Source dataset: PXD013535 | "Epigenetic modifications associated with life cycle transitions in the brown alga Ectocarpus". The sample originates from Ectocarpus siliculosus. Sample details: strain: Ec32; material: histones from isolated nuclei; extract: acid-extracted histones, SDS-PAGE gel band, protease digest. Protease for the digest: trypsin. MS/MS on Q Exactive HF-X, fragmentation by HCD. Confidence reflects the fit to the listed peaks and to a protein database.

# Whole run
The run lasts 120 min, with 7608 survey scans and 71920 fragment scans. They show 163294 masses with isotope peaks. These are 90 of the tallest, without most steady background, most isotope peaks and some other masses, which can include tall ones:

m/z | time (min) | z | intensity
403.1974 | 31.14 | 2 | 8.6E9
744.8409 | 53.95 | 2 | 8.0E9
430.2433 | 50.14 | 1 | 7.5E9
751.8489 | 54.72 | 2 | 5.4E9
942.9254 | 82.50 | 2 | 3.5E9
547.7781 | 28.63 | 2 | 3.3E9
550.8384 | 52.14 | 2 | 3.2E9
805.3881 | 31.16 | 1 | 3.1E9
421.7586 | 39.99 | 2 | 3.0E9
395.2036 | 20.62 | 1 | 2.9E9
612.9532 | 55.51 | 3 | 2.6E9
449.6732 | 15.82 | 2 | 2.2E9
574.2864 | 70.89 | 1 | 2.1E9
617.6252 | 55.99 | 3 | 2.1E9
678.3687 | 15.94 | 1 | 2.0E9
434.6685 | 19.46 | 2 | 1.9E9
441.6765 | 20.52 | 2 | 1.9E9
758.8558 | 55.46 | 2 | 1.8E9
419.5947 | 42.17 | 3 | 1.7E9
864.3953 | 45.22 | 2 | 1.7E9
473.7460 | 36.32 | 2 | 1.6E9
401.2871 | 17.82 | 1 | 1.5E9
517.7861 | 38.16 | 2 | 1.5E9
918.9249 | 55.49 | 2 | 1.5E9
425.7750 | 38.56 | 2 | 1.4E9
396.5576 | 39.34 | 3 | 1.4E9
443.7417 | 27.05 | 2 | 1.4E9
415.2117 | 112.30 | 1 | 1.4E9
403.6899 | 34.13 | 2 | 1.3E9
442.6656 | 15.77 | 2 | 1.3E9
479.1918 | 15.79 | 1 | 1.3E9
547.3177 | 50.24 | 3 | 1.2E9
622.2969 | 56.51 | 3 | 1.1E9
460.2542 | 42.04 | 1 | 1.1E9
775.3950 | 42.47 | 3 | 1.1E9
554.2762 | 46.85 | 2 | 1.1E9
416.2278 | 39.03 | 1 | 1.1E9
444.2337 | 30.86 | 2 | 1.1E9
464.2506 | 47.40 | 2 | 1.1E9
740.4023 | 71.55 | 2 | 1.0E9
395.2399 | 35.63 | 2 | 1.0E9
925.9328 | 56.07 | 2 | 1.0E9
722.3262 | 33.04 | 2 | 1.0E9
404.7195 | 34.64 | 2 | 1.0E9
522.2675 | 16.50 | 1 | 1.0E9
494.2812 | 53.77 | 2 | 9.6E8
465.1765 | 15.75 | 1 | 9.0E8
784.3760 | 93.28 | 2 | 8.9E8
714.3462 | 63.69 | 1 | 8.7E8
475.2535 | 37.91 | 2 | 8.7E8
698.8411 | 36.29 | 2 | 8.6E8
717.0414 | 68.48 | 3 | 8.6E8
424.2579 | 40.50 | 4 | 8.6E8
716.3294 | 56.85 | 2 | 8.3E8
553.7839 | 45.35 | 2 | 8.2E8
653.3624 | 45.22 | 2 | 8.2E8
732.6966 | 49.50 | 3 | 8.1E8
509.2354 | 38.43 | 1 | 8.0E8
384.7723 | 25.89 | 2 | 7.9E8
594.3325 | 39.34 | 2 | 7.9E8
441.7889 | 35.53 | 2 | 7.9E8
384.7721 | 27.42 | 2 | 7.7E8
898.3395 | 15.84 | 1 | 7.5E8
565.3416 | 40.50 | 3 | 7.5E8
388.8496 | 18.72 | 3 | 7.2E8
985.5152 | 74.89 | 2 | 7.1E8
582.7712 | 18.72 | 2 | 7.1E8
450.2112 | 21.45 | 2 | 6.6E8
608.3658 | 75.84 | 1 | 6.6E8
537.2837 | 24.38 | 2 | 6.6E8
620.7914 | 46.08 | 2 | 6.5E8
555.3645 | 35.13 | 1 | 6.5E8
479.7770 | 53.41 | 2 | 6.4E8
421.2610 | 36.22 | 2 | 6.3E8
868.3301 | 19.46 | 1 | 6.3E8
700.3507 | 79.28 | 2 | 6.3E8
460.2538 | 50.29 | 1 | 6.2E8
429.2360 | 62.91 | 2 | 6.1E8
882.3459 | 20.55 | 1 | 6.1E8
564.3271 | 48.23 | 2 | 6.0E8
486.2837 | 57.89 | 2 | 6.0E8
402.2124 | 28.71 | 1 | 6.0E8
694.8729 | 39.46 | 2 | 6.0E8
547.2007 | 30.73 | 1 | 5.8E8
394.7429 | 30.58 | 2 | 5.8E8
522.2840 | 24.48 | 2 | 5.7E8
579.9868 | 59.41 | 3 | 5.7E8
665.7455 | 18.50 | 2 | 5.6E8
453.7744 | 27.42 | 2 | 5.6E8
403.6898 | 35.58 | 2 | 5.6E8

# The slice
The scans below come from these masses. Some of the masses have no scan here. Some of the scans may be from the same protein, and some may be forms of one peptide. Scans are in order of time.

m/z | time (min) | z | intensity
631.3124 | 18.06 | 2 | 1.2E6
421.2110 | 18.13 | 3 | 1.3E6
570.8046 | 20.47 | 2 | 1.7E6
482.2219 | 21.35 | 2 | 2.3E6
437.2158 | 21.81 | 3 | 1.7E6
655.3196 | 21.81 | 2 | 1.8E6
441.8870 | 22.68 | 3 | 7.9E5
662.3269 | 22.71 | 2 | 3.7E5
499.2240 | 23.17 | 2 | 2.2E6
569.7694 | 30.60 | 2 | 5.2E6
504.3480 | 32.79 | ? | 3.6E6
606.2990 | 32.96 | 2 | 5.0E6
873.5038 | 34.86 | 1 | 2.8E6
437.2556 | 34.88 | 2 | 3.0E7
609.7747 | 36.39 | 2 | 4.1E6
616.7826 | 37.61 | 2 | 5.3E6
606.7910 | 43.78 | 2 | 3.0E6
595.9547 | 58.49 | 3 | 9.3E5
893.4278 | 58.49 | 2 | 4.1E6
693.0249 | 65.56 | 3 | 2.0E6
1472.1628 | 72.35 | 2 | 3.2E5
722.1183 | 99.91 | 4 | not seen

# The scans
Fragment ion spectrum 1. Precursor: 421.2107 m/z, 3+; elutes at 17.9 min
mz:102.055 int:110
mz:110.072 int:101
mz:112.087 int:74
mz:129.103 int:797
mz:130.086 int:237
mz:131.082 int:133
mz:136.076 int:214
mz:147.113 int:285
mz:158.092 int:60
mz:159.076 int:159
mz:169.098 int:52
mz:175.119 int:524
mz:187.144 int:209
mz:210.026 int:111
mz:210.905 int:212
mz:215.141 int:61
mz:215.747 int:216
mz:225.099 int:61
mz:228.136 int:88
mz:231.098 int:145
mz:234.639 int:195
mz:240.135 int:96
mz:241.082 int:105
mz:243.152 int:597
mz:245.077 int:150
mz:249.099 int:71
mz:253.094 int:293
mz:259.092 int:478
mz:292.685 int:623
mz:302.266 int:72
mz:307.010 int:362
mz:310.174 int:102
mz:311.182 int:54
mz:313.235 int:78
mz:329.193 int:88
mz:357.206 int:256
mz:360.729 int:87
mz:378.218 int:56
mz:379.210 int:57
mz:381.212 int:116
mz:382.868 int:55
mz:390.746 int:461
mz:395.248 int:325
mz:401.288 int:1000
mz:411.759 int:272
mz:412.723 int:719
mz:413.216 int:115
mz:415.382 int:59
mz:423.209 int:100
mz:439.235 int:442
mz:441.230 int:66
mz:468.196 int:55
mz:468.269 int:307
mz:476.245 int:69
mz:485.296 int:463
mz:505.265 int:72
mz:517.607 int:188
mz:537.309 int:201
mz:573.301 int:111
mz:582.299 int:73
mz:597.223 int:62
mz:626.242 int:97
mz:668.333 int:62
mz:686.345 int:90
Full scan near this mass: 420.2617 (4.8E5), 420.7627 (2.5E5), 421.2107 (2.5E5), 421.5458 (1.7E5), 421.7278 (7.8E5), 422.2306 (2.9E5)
Top hit: DHTNEKGVAYK (90%)
From: NosD copper-binding protein (Esi_0395_0016, D7G073)
Annotation: y1 +K at 147.113; y2 +Y at 310.174; y3 +A at 381.212; y5 +GV at 537.309; y9²⁺ at 505.265; y10³⁺ +H at 382.868; b2 +DH at 253.094; b5 +TNE at 597.223; y1-H2O at 129.103; y1-NH3 at 130.086; a2 at 225.099; Imm-E at 102.055; Imm-H at 110.072; Imm-Y at 136.076

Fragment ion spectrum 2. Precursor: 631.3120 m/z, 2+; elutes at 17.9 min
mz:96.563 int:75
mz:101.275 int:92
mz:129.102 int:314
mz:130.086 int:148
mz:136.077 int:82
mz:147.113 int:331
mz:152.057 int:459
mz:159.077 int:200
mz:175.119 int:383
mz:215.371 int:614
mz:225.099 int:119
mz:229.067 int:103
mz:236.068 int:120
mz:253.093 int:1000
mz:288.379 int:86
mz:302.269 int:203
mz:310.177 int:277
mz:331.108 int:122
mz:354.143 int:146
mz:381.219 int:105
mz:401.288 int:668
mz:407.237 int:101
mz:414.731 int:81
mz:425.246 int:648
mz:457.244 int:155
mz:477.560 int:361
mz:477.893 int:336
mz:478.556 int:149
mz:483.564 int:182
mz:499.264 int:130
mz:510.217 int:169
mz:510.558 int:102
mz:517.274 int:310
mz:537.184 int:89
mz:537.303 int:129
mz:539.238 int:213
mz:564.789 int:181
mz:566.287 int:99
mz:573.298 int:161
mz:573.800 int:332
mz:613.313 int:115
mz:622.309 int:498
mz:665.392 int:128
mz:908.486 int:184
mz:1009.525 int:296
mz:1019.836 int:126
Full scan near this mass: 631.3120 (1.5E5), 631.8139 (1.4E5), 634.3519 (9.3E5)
The same neutral mass as scan 1, at another charge and at about the same time. Recurring here: scan 1's b2, y1, y2 and y5.
Top hit: DHTNEKGVAYK (99%)
From: NosD copper-binding protein (Esi_0395_0016, D7G073)
Annotation: y1 +K at 147.113; y2 +Y at 310.177; y5 +GVA at 537.303; y6 +K at 665.392; y8 +NE at 908.486; y9 +T at 1009.525; y10²⁺ +H at 573.800; b2 +DH at 253.093; b3 +T at 354.143; y1-H2O at 129.102; y1-NH3 at 130.086; y10-H2O²⁺ at 564.789; a2 at 225.099; parent-H2O²⁺ at 622.309; Imm-Y at 136.077

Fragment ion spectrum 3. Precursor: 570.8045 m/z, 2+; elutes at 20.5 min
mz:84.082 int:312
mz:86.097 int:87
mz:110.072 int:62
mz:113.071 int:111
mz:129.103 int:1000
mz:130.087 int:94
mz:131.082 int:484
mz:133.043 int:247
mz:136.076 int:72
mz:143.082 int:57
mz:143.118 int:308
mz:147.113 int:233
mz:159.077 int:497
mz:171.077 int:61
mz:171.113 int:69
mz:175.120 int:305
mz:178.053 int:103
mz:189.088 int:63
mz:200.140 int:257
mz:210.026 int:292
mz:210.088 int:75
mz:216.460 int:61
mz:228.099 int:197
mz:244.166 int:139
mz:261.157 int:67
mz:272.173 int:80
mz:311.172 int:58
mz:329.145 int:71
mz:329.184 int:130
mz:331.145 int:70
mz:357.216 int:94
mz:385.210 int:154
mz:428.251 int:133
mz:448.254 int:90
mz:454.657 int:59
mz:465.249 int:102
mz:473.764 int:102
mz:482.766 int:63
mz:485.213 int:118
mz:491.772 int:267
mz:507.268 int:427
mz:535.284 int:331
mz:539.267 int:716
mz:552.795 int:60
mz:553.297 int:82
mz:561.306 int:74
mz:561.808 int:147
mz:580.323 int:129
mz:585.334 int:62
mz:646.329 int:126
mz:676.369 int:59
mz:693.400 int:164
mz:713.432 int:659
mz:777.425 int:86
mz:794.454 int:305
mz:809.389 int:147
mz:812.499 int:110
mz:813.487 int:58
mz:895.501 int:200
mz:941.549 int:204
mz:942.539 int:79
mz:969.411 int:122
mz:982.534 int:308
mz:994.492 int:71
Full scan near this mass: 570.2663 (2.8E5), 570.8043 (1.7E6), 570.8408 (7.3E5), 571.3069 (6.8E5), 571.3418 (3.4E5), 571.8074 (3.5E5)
Top hit: ASSTTIRYNK (99%)
From: NosD copper-binding protein (Esi_0395_0016, D7G073)
Annotation: y1 +K at 147.113; y2 +N at 261.157; y4 +RY at 580.323; y5 +I at 693.400; y6 +T at 794.454; y7 +T at 895.501; y7²⁺ at 448.254; y8 +S at 982.534; y8²⁺ at 491.772; y9²⁺ +S at 535.284; b2 +AS at 159.077; b9 at 994.492; y1-H2O at 129.103; y1-NH3 at 130.087; y6-NH3 at 777.425; y8-H2O²⁺ at 482.766; b3-H2O at 228.099; b4-H2O at 329.145; a2 at 131.082; Imm-K-NH3 at 84.082; Imm-L/I at 86.097; Imm-Y at 136.076

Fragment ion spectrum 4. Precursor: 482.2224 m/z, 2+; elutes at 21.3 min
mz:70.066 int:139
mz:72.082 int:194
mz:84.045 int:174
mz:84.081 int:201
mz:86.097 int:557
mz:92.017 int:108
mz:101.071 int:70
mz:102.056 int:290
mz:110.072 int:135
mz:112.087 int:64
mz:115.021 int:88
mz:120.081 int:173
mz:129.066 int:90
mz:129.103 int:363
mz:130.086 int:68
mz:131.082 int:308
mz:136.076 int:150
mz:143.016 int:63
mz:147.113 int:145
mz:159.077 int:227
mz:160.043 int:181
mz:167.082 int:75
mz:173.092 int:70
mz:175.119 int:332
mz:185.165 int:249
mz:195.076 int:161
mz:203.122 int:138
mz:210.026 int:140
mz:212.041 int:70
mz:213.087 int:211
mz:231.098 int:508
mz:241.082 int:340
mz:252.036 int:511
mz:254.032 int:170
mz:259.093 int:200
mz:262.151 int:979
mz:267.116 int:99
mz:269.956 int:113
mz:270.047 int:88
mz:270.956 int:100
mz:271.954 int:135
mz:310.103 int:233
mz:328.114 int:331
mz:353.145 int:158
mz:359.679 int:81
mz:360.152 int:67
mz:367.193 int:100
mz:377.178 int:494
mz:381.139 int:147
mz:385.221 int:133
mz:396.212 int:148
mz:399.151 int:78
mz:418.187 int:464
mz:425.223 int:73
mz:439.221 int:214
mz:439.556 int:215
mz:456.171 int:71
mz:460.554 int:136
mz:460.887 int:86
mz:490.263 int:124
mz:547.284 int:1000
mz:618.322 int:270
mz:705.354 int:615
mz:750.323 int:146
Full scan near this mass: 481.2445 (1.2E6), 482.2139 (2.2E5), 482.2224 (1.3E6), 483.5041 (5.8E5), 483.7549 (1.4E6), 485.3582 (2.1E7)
Top hit: EESAGIDSR (99%)
From: NosD copper-binding protein (Esi_0395_0016, D7G073)
Annotation: y1 +R at 175.119; y2 +S at 262.151; y3 +D at 377.178; y4 +I at 490.263; y5 +G at 547.284; y6 +A at 618.322; y7 +S at 705.354; b2 +EE at 259.093; y3-NH3 at 360.152; b2-H2O at 241.082; b3-H2O at 328.114; b4-H2O at 399.151; b5-H2O at 456.171; a1 at 102.056; a2 at 231.098; internal AG-CO at 101.071; internal AG at 129.066; internal SA-CO at 131.082; internal SA at 159.077; Imm-E-H2O at 84.045; Imm-L/I at 86.097; Imm-R-NH3 at 112.087

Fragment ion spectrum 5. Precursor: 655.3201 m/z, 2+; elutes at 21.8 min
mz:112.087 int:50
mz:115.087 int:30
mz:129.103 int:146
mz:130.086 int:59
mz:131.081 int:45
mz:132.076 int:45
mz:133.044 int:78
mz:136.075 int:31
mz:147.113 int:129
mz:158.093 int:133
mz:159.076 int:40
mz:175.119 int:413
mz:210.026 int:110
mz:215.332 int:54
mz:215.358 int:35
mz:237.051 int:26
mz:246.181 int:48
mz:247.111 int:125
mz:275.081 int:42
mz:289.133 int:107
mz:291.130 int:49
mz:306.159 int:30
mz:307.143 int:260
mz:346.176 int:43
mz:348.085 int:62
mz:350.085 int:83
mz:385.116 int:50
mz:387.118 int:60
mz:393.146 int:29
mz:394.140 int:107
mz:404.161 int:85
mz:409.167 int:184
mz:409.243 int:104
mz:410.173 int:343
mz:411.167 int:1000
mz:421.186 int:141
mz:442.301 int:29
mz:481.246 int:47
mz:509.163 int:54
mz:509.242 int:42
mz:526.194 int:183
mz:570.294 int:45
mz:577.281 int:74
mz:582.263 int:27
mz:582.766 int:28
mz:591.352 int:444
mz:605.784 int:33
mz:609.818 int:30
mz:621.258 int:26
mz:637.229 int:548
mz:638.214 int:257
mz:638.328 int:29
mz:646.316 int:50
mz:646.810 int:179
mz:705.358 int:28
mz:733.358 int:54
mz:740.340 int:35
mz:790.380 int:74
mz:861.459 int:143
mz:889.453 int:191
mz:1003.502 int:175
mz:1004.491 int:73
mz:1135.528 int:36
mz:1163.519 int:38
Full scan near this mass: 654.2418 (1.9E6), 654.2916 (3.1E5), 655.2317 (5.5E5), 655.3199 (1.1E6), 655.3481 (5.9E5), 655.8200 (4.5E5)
Top hit: VGREQYGVNC(cam)K (99%)
From: NosD copper-binding protein (Esi_0395_0016, D7G073)
Annotation: y1 +K at 147.113; y2 +C(cam) at 307.143; y3 +N at 421.186; y5 +GV at 577.281; y6 +Y at 740.340; y10²⁺ at 605.784; b5 at 570.294; b6 +Y at 733.358; b7 +G at 790.380; b8 +V at 889.453; b9 +N at 1003.502; b10 +C(cam) at 1163.519; b10²⁺ at 582.263; y1-NH3 at 130.086; y2-H2O at 289.133; y3-NH3 at 404.161; y9-H2O at 1135.528; a2 at 129.103; a8 at 861.459; parent-H2O²⁺ at 646.316; parent-NH3²⁺ at 646.810; Imm-R-NH3 at 112.087; Imm-C(cam) at 133.044; Imm-Y at 136.075; b10²⁺ M+1 at 582.766

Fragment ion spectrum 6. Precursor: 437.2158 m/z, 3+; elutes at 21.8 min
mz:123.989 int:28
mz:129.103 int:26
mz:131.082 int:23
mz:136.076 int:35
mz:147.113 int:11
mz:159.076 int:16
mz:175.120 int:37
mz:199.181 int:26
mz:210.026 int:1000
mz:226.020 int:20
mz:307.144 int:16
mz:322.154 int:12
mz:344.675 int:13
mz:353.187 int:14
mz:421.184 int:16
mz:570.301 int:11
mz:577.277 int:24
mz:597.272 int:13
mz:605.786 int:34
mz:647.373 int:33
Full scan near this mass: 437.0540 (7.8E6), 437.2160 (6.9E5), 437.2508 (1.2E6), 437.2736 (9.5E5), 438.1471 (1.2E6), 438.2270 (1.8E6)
Same neutral mass as scan 5, in a different charge state and at about the same time. The peaks in common include that scan's b5, y1, y2, y3, y5 and y10²⁺.
Top hit: VGREQYGVNC(cam)K (90%)
From: NosD copper-binding protein (Esi_0395_0016, D7G073)
Annotation: y1 +K at 147.113; y2 +C(cam) at 307.144; y3 +N at 421.184; y5 +GV at 577.277; y10²⁺ at 605.786; b5 at 570.301; y10-NH3²⁺ at 597.272; a2 at 129.103; Imm-Y at 136.076

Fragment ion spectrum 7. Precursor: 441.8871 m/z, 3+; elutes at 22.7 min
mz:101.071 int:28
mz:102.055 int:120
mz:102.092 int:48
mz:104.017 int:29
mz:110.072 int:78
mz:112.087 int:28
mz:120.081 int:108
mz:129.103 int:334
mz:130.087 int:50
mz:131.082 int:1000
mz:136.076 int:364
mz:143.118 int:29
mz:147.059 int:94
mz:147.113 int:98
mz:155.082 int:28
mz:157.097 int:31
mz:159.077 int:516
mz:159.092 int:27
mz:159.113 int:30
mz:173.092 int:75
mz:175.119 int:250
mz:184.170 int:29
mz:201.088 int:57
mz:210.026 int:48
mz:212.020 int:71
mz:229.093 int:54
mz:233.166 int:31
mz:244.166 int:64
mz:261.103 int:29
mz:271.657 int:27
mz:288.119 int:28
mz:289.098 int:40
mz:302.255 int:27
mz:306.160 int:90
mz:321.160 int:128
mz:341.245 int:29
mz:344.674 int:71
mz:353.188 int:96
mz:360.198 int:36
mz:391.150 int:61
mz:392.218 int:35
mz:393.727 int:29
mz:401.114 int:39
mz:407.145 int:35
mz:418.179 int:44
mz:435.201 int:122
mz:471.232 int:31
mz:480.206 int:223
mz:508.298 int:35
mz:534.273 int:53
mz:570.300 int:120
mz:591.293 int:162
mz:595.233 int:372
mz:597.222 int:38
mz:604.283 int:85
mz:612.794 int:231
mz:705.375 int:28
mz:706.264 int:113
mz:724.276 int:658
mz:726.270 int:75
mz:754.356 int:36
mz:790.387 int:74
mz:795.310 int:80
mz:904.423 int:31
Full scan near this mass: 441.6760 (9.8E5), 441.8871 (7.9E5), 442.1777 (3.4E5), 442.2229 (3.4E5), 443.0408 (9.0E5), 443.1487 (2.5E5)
Against scan 5, the neutral mass is about 14.01 Da heavier. Shared peaks include that scan's b5, b7 and y1. Shifted by that mass, divided by the ion's charge: that scan's y2 to 321.160, y3 to 435.201, y5 to 591.293, y6 to 754.356, y10²⁺ to 612.794.
Top hit: VGREQYGVNC(pam)K (90%)
From: NosD copper-binding protein (Esi_0395_0016, D7G073)
Annotation: y1 +K at 147.113; y2 +C(pam) at 321.160; y3 +N at 435.201; y4 +V at 534.273; y5 +G at 591.293; y6 +Y at 754.356; y10²⁺ at 612.794; b2 +VG at 157.097; b5 +REQ at 570.300; b7 +YG at 790.387; y1-NH3 at 130.087; y3-NH3 at 418.179; y10-NH3²⁺ at 604.283; a2 at 129.103; internal GREQ at 471.232; Imm-Q at 101.071; Imm-E at 102.055; Imm-R-NH3 at 112.087; Imm-Y at 136.076

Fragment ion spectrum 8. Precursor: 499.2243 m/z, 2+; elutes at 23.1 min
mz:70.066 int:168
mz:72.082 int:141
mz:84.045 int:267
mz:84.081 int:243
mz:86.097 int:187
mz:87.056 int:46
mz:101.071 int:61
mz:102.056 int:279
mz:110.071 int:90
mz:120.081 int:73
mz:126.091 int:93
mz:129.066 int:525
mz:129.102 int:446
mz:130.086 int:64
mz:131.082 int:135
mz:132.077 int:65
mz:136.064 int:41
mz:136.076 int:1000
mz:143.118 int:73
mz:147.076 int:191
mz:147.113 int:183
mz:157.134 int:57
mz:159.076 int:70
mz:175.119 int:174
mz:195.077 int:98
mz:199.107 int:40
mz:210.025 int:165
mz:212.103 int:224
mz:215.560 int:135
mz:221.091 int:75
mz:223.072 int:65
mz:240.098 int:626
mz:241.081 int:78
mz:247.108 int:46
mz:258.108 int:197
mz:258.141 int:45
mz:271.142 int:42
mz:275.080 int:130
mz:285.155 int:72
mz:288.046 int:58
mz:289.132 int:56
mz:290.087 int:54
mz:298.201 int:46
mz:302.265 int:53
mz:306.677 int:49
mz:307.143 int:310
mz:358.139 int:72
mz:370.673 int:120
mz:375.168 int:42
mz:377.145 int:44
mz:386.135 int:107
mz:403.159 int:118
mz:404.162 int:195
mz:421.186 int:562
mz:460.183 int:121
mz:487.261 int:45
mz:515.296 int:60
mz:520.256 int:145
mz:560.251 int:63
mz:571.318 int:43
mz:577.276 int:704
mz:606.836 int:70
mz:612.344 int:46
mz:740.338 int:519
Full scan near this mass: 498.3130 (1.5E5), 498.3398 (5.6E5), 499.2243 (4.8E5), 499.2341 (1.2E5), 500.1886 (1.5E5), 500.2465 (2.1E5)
Against scan 6, the neutral mass is about 312.19 Da lighter. Shared peaks include that scan's y1, y2, y3 and y5. Shifted by that mass: scan 6's b5 to 258.108 (b2 here).
Top hit: EQYGVNC(cam)K (99%)
From: NosD copper-binding protein (Esi_0395_0016, D7G073)
Annotation: y1 +K at 147.113; y2 +C(cam) at 307.143; y3 +N at 421.186; y4 +V at 520.256; y5 +G at 577.276; y6 +Y at 740.338; y6²⁺ at 370.673; b2 +EQ at 258.108; y1-H2O at 129.102; y1-NH3 at 130.086; y2-H2O at 289.132; y3-NH3 at 404.162; y5-NH3 at 560.251; b2-H2O at 240.098; b2-NH3 at 241.081; b3-H2O at 403.159; b4-H2O at 460.183; a1 at 102.056; internal YG at 221.091; internal GVN at 271.142; internal NC(cam) at 275.080; Imm-V at 72.082; Imm-E-H2O at 84.045; Imm-K-NH3 at 84.081; Imm-N at 87.056; Imm-Q at 101.071; Imm-Y at 136.076

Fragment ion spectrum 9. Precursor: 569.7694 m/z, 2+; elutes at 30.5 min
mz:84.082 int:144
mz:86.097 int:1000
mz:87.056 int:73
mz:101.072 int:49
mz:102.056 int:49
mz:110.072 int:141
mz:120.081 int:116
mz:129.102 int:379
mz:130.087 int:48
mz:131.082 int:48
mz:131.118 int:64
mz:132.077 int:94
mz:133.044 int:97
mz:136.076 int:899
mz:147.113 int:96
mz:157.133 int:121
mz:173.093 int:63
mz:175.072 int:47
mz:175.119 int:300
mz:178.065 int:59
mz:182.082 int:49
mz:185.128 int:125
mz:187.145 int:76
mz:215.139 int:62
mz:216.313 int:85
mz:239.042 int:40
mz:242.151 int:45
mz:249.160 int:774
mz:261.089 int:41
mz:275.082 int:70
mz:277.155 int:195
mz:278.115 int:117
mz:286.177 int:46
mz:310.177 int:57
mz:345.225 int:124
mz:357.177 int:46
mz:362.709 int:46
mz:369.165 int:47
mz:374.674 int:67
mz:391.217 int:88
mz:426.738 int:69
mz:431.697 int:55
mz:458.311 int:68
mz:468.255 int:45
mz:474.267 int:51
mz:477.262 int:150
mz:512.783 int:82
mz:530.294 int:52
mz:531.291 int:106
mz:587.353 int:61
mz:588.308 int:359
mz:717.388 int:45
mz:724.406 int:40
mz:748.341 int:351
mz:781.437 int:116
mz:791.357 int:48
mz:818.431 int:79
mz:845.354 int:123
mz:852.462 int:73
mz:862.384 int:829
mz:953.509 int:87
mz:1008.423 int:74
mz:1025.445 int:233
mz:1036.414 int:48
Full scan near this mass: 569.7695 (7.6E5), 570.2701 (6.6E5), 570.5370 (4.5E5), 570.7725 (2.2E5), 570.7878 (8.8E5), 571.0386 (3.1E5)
Top hit: IYNC(cam)GGEGIR (99%)
From: NosD copper-binding protein (Esi_0395_0016, D7G073)
Annotation: y1 +R at 175.119; y3 +GI at 345.225; y4 +E at 474.267; y5 +G at 531.291; y6 +G at 588.308; y7 +C(cam) at 748.341; y7²⁺ at 374.674; y8 +N at 862.384; y8²⁺ at 431.697; y9 +Y at 1025.445; b2 +IY at 277.155; y8-NH3 at 845.354; y9-NH3 at 1008.423; a2 at 249.160; internal NC(cam) at 275.082; internal YN at 278.115; internal GEGI at 357.177; Imm-L/I at 86.097; Imm-N at 87.056; Imm-E at 102.056; Imm-C(cam) at 133.044; Imm-Y at 136.076

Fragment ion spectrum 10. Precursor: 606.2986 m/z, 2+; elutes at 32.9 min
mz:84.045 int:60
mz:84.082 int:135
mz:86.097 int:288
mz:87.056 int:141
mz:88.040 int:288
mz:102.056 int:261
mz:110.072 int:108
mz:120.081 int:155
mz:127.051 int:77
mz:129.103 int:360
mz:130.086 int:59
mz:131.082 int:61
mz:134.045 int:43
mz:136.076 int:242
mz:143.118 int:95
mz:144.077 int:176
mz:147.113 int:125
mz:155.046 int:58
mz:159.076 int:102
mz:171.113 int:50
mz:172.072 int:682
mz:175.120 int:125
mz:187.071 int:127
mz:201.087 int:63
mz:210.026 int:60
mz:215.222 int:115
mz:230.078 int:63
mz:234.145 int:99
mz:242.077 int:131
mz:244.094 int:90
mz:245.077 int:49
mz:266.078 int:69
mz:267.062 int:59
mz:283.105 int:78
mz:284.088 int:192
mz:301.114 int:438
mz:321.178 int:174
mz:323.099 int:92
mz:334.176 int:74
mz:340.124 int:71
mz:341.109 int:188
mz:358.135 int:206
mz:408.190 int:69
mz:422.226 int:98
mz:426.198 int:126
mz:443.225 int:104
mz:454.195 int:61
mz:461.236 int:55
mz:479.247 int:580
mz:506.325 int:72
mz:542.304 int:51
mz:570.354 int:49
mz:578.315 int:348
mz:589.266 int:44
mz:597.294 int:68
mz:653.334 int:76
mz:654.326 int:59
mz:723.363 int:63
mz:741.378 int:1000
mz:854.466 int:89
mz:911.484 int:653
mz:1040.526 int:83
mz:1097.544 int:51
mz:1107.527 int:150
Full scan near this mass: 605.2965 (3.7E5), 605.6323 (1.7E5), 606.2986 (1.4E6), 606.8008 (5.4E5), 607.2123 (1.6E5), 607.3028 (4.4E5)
Top hit: NGEGIYVGTSSK (99%)
From: NosD copper-binding protein (Esi_0395_0016, D7G073)
Annotation: y1 +K at 147.113; y2 +S at 234.145; y3 +S at 321.178; y4 +T at 422.226; y5 +G at 479.247; y6 +V at 578.315; y7 +Y at 741.378; y8 +I at 854.466; y9 +G at 911.484; y10 +E at 1040.526; y11 +G at 1097.544; b2 +NG at 172.072; b3 +E at 301.114; b4 +G at 358.135; y1-H2O at 129.103; y1-NH3 at 130.086; y5-H2O at 461.236; y7-H2O at 723.363; b2-NH3 at 155.046; b3-H2O at 283.105; b3-NH3 at 284.088; b4-H2O at 340.124; b4-NH3 at 341.109; b5-NH3 at 454.195; a1 at 87.056; a2 at 144.077; parent-H2O²⁺ at 597.294; internal GT-CO at 131.082; internal GI-CO at 143.118; internal GT at 159.076; internal GI at 171.113; internal GE at 187.071; internal GEG at 244.094; internal GIY at 334.176; Imm-E-H2O at 84.045; Imm-K-NH3 at 84.082; Imm-L/I at 86.097; Imm-E at 102.056; Imm-Y at 136.076

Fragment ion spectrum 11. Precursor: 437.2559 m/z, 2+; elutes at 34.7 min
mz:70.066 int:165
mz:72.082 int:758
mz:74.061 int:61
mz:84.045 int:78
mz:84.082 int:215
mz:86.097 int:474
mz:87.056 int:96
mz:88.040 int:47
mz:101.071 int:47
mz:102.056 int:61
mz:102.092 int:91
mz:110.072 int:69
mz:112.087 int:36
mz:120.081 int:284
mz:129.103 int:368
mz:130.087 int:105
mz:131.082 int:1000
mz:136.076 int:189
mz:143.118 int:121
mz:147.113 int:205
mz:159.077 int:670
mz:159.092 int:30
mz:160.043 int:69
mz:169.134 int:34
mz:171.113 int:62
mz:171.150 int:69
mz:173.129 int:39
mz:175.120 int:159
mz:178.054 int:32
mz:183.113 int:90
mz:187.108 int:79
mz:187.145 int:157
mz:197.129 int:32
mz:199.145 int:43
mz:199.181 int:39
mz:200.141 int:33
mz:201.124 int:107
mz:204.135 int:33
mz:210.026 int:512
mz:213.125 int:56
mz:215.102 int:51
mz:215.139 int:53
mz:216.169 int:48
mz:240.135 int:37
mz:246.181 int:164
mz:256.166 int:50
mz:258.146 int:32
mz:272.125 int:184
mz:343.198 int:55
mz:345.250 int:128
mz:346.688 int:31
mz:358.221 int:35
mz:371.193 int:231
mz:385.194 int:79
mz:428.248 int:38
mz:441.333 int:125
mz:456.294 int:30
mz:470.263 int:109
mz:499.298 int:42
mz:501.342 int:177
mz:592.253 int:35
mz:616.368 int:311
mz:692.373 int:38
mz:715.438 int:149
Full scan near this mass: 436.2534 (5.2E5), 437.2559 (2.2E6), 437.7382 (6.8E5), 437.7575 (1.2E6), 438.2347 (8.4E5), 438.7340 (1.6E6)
Top hit: SAVDGVVVK (99%)
From: NosD copper-binding protein (Esi_0395_0016, D7G073)
Annotation: y1 +K at 147.113; y2 +V at 246.181; y3 +V at 345.250; y5 +GV at 501.342; y6 +D at 616.368; y7 +V at 715.438; y7²⁺ at 358.221; b2 +SA at 159.077; b3 +V at 258.146; y1-H2O at 129.103; y1-NH3 at 130.087; b3-H2O at 240.135; a2 at 131.082; parent-H2O²⁺ at 428.248; internal AV-CO at 143.118; internal AV at 171.113; internal VV-CO at 171.150; internal VD-CO at 187.108; internal VV at 199.145; internal VD at 215.102; internal GVV at 256.166; internal VDG at 272.125; internal VDGV at 371.193; Imm-V at 72.082; Imm-K-NH3 at 84.082; Imm-D at 88.040

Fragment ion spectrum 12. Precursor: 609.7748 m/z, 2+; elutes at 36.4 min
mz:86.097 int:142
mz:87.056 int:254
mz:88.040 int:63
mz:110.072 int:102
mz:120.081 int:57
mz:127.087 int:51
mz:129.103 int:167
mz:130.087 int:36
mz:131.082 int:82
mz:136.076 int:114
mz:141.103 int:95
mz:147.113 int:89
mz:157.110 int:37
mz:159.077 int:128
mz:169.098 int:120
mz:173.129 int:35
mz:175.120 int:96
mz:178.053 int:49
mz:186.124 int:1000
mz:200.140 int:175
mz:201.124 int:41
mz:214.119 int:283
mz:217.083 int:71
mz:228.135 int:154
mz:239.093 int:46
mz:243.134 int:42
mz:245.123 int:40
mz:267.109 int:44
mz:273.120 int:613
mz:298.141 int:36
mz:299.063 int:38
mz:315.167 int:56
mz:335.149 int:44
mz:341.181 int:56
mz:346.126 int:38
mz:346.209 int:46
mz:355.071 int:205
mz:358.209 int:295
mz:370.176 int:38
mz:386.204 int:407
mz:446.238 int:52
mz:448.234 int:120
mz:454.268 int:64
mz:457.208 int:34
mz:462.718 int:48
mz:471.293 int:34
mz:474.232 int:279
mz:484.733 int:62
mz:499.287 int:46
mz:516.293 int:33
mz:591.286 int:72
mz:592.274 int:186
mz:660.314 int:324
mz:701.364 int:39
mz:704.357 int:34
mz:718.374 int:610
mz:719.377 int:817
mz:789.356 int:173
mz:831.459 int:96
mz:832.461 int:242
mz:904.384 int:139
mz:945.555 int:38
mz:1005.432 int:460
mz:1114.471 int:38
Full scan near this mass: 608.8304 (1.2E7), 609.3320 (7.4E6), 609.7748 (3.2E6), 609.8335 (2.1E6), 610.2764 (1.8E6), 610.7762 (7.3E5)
Top hit: NVTDEPDIC(cam)R (99%)
From: NosD copper-binding protein (Esi_0395_0016, D7G073)
Annotation: y1 +R at 175.120; y2 +C(cam) at 335.149; y3 +I at 448.234; y5 +PD at 660.314; y6 +E at 789.356; y7 +D at 904.384; y8 +T at 1005.432; b2 +NV at 214.119; b3 +T at 315.167; y1-H2O at 157.110; b3-NH3 at 298.141; a1 at 87.056; a2 at 186.124; internal TDE at 346.126; Imm-L/I at 86.097; Imm-D at 88.040

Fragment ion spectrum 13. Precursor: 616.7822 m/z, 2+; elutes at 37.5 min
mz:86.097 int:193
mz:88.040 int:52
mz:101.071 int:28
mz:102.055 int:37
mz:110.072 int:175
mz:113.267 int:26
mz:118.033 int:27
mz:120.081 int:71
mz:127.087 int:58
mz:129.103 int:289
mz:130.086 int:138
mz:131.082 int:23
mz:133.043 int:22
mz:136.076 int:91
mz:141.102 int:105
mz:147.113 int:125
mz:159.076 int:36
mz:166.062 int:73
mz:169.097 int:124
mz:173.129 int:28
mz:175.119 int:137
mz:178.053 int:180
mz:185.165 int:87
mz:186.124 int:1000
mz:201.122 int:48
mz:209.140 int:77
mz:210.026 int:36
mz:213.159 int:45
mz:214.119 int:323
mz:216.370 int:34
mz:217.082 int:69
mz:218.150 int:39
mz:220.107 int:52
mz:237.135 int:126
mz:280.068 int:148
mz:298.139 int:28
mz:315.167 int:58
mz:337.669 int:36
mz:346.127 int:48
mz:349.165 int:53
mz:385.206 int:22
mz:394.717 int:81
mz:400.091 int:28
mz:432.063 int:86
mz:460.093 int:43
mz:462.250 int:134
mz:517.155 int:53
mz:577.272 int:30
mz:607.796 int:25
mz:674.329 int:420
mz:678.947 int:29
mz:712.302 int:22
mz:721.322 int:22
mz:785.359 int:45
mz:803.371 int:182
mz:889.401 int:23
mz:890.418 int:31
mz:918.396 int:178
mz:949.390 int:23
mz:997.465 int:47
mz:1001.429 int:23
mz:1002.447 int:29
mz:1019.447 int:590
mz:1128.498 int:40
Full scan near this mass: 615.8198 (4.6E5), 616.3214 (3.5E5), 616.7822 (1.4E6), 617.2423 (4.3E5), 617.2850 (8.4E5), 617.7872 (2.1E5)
Relative to scan 12, this peptide measures about 14.01 Da heavier. Recurring here: scan 12's b2 and b3. Shifted by that mass: that scan's y2 to 349.165, y3 to 462.250, y5 to 674.329, y6 to 803.371, y7 to 918.396.
Top hit: NVTDEPDIC(cam)R(me) (98%)
From: NosD copper-binding protein (Esi_0395_0016, D7G073)
Annotation: y2 +C(cam)R(me) at 349.165; y3 +I at 462.250; y4 +D at 577.272; y5 +P at 674.329; y5²⁺ at 337.669; y6 +E at 803.371; y7 +D at 918.396; y8 +T at 1019.447; b2 +NV at 214.119; b3 +T at 315.167; y6-H2O at 785.359; y8-H2O at 1001.429; b3-NH3 at 298.139; a2 at 186.124; internal VT-CO at 173.129; internal VT at 201.122; internal TD at 217.082; internal TDE at 346.127; Imm-L/I at 86.097; Imm-D at 88.040; Imm-E at 102.055; Imm-C(cam) at 133.043

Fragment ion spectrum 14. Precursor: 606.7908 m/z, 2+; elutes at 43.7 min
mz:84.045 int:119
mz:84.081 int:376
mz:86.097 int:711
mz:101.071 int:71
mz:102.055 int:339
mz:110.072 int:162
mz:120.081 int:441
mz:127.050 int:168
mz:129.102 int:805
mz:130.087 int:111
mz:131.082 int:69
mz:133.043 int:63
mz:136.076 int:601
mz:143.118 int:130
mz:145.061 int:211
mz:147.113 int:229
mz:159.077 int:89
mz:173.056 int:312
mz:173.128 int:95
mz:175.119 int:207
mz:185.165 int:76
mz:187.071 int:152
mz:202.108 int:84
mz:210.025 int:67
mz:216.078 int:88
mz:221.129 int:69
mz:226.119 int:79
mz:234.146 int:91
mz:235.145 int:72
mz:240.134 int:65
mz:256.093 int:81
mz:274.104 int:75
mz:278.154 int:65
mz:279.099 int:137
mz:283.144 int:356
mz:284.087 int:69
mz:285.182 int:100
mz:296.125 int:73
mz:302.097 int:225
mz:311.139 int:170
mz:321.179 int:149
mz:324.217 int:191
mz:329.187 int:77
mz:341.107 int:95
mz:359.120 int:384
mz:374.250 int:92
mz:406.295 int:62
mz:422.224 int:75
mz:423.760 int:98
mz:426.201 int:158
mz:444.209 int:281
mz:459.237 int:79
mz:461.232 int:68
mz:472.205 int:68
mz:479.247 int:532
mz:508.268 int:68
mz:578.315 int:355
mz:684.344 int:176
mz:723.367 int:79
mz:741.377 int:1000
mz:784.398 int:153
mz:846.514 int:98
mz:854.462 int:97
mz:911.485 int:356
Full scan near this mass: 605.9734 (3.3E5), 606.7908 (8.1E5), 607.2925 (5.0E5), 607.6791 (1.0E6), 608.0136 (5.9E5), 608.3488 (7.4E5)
Compared with scan 10, this peptide measures about 0.98 Da heavier. Recurring here: scan 10's y2, y3, y4, y5, y6, y7, y8 and y9. Shifted by that mass: scan 10's b2 to 173.056, b3 to 302.097, b4 to 359.120.
Top hit: N(deam)GEGIYVGTSSK (99%)
From: NosD copper-binding protein (Esi_0395_0016, D7G073)
Annotation: y1 +K at 147.113; y2 +S at 234.146; y3 +S at 321.179; y4 +T at 422.224; y5 +G at 479.247; y6 +V at 578.315; y7 +Y at 741.377; y8 +I at 854.462; y9 +G at 911.485; b2 +N(deam)G at 173.056; b3 +E at 302.097; b4 +G at 359.120; b5 +I at 472.205; y1-H2O at 129.102; y1-NH3 at 130.087; y5-H2O at 461.232; y7-H2O at 723.367; b3-H2O at 284.087; b4-H2O at 341.107; a2 at 145.061; a3 at 274.104; a5 at 444.209; internal GT-CO at 131.082; internal GT at 159.077; internal GE at 187.071; Imm-E-H2O at 84.045; Imm-K-NH3 at 84.081; Imm-L/I at 86.097; Imm-E at 102.055; Imm-Y at 136.076

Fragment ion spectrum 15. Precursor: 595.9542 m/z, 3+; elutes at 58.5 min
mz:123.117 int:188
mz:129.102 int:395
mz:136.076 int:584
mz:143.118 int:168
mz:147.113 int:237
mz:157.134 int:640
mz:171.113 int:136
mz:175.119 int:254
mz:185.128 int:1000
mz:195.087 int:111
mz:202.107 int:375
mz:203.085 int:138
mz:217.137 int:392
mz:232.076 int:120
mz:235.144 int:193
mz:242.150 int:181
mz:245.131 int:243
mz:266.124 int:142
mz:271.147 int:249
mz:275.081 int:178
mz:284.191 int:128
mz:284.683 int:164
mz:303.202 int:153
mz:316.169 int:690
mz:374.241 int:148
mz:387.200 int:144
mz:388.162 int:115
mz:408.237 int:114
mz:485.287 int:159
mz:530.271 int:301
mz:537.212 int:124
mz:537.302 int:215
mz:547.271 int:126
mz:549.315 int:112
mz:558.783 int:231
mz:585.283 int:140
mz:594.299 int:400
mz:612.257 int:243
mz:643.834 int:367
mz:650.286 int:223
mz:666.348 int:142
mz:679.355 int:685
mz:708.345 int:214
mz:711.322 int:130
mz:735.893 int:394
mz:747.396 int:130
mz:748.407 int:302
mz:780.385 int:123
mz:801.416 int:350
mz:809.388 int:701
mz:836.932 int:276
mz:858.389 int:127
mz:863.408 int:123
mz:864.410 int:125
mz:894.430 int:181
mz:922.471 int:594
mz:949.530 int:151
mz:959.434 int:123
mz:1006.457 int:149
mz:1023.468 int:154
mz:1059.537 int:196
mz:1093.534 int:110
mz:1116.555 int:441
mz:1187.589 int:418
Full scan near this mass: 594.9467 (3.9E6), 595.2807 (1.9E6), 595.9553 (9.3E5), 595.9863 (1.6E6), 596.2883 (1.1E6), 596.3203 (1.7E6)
Top hit: VYC(cam)NILENNEYAGVK (99%)
From: NosD copper-binding protein (Esi_0395_0016, D7G073)
Annotation: y1 +K at 147.113; y3 +GV at 303.202; y4 +A at 374.241; y5 +Y at 537.302; y6 +E at 666.348; y7 +N at 780.385; y8 +N at 894.430; y9 +E at 1023.468; b4 at 537.212; b5 +I at 650.286; b8 +LEN at 1006.457; y1-H2O at 129.102; b2-H2O at 245.131; a2 at 235.144; Imm-Y at 136.076
Apparently also in the isolation window: IAMLAVAGHLTQQNYR (3+), giving y1 at 175.119; b2 at 185.128; b3 at 316.169; y5 at 708.345; y6 at 809.388; y7 at 922.471; y8 at 1059.537; y9 at 1116.555; y10 at 1187.589

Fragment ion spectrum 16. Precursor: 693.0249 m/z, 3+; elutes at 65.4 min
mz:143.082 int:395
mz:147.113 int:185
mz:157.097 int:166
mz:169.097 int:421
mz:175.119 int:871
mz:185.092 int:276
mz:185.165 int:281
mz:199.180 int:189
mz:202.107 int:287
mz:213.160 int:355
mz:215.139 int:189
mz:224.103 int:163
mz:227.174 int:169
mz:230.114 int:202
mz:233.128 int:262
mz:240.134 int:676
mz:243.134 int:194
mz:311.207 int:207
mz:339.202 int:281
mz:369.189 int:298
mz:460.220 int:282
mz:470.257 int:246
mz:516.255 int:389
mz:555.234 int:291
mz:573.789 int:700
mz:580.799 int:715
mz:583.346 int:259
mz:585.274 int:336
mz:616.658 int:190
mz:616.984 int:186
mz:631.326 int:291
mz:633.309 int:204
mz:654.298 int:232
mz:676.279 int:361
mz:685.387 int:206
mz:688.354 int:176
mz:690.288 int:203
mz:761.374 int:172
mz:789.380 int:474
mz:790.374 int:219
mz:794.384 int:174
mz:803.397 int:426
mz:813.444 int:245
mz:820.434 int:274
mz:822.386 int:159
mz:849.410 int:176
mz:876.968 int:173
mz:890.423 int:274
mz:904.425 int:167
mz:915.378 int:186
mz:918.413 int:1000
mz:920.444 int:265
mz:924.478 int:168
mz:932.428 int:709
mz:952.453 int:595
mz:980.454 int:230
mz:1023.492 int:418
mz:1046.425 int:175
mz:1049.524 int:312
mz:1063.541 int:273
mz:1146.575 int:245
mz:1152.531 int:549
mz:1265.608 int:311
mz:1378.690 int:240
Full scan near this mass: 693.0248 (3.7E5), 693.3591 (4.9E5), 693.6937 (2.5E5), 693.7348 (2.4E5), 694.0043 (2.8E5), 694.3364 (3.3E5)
Top hit: AASPGTTILIEAGTYHEAFK (99%)
From: NosD copper-binding protein (Esi_0395_0016, D7G073)
Annotation: y1 +K at 147.113; y5 at 631.326; y6 +Y at 794.384; y8 +GT at 952.453; y9 +A at 1023.492; y10 +E at 1152.531; y11 +I at 1265.608; y11²⁺ at 633.309; y12 +L at 1378.690; y17²⁺ at 924.478; y17³⁺ at 616.658; b2 +AA at 143.082; b3 +S at 230.114

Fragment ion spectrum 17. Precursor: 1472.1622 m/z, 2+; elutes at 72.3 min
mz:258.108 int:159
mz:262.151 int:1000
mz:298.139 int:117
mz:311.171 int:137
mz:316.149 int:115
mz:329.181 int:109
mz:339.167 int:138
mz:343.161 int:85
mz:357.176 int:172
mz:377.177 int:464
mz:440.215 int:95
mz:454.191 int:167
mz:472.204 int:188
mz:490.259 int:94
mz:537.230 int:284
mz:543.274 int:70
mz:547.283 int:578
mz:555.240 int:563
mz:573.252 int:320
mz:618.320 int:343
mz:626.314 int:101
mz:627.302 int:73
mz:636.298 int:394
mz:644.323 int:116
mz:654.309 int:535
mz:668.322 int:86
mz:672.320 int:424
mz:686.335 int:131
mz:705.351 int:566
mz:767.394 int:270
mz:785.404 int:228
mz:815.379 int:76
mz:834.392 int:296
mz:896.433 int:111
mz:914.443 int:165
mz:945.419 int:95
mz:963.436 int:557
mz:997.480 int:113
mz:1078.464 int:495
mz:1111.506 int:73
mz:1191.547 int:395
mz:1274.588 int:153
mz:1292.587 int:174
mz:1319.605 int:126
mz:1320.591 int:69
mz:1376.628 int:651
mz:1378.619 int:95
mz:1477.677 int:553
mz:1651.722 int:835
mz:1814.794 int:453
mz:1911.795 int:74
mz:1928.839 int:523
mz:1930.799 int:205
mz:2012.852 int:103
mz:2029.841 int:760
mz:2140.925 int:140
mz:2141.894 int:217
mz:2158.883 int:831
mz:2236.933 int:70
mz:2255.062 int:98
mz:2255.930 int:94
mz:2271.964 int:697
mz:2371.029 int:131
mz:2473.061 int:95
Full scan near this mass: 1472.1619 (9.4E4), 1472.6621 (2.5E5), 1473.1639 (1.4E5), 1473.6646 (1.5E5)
Relative to scan 4, the neutral mass is about 1979.88 Da heavier. The peaks in common include scan 4's y2, y3, y4, y5, y6 and y7.
Top hit: EGAVDTVIE(me)TNYC(cam)TGQLDEESAGIDSR (70%); EGAVDTVIETNYC(cam)TGQLD(me)EESAGIDSR (30%)
The doubt is over which residue is modified.
From: NosD copper-binding protein (Esi_0395_0016, D7G073)
Annotation (top candidate): y2 +SR at 262.151; y3 +D at 377.177; y4 +I at 490.259; y5 +G at 547.283; y6 +A at 618.320; y7 +S at 705.351; y8 +E at 834.392; y9 +E at 963.436; y10 +D at 1078.464; y11 +L at 1191.547; y12 +Q at 1319.605; y13 +G at 1376.628; y14 +T at 1477.677; b3 +EGA at 258.108; b4 +V at 357.176; b5 +D at 472.204; b6 +T at 573.252; b7 +V at 672.320; b8 +I at 785.404; y9-H2O at 945.419; y19-NH3 at 2141.894; b4-H2O at 339.167; b5-H2O at 454.191; b6-H2O at 555.240; b7-H2O at 654.309; b8-H2O at 767.394; a4 at 329.181; a7 at 644.323; internal VDT-H2O at 298.139; internal VDT at 316.149; internal GAVD at 343.161

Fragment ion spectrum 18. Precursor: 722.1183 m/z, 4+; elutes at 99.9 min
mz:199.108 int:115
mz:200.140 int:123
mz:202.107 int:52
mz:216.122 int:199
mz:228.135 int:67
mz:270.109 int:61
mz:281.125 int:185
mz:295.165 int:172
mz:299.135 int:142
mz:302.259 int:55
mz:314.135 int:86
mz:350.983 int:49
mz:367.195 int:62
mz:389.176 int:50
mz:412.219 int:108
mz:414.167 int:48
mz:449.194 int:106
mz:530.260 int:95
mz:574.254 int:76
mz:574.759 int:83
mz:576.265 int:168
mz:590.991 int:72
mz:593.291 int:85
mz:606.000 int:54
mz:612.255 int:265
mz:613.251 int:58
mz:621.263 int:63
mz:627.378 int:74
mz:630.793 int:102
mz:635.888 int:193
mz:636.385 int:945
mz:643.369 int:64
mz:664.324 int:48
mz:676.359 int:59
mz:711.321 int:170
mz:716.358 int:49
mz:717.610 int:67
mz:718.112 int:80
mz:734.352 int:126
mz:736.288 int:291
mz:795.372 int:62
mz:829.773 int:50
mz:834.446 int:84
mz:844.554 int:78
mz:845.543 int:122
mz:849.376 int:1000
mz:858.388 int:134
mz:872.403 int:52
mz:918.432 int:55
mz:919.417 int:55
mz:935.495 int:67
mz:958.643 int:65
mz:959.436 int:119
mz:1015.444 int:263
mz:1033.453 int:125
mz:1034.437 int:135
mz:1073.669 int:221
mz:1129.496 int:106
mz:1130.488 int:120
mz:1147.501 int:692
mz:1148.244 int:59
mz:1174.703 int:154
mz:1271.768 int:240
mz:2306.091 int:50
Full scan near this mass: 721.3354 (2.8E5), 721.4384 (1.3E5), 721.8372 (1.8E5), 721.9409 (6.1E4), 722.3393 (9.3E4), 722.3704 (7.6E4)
Top hit: no reliable match

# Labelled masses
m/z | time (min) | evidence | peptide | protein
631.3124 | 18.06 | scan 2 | DHTNEKGVAYK | NosD copper-binding protein (D7G073)
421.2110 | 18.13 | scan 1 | DHTNEKGVAYK | NosD copper-binding protein (D7G073)
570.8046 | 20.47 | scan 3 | ASSTTIRYNK | NosD copper-binding protein (D7G073)
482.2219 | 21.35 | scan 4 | EESAGIDSR | NosD copper-binding protein (D7G073)
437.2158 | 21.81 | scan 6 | VGREQYGVNC(cam)K | NosD copper-binding protein (D7G073)
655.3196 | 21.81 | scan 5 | VGREQYGVNC(cam)K | NosD copper-binding protein (D7G073)
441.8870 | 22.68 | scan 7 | VGREQYGVNC(pam)K | NosD copper-binding protein (D7G073)
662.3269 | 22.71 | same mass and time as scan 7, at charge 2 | VGREQYGVNC(pam)K | NosD copper-binding protein (D7G073)
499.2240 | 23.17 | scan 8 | EQYGVNC(cam)K | NosD copper-binding protein (D7G073)
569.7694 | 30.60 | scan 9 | IYNC(cam)GGEGIR | NosD copper-binding protein (D7G073)
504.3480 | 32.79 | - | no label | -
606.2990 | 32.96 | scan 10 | NGEGIYVGTSSK | NosD copper-binding protein (D7G073)
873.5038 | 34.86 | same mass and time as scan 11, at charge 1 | SAVDGVVVK | NosD copper-binding protein (D7G073)
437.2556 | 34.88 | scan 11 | SAVDGVVVK | NosD copper-binding protein (D7G073)
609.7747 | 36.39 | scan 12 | NVTDEPDIC(cam)R | NosD copper-binding protein (D7G073)
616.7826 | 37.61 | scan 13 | NVTDEPDIC(cam)R(me) | NosD copper-binding protein (D7G073)
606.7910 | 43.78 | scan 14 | N(deam)GEGIYVGTSSK | NosD copper-binding protein (D7G073)
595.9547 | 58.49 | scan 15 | VYC(cam)NILENNEYAGVK | NosD copper-binding protein (D7G073)
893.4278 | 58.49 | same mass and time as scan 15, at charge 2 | VYC(cam)NILENNEYAGVK | NosD copper-binding protein (D7G073)
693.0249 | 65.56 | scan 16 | AASPGTTILIEAGTYHEAFK | NosD copper-binding protein (D7G073)
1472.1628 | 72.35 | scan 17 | EGAVDTVIE(me)TNYC(cam)TGQLDEESAGIDSR (site uncertain) | NosD copper-binding protein (D7G073)
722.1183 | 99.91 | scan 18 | no label | -

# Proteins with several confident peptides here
- Scans 1, 2, 3, 4, 5, 6, 7, 8, 9, 10, 11, 12, 13, 14, 15, 16 and 17: 12 peptides of NosD copper-binding protein (Esi_0395_0016, D7G073). These scans cover residues 106-125, 163-182, 186-195, 229-240, 245-254, 275-311 and 327-352 of its 460 residues.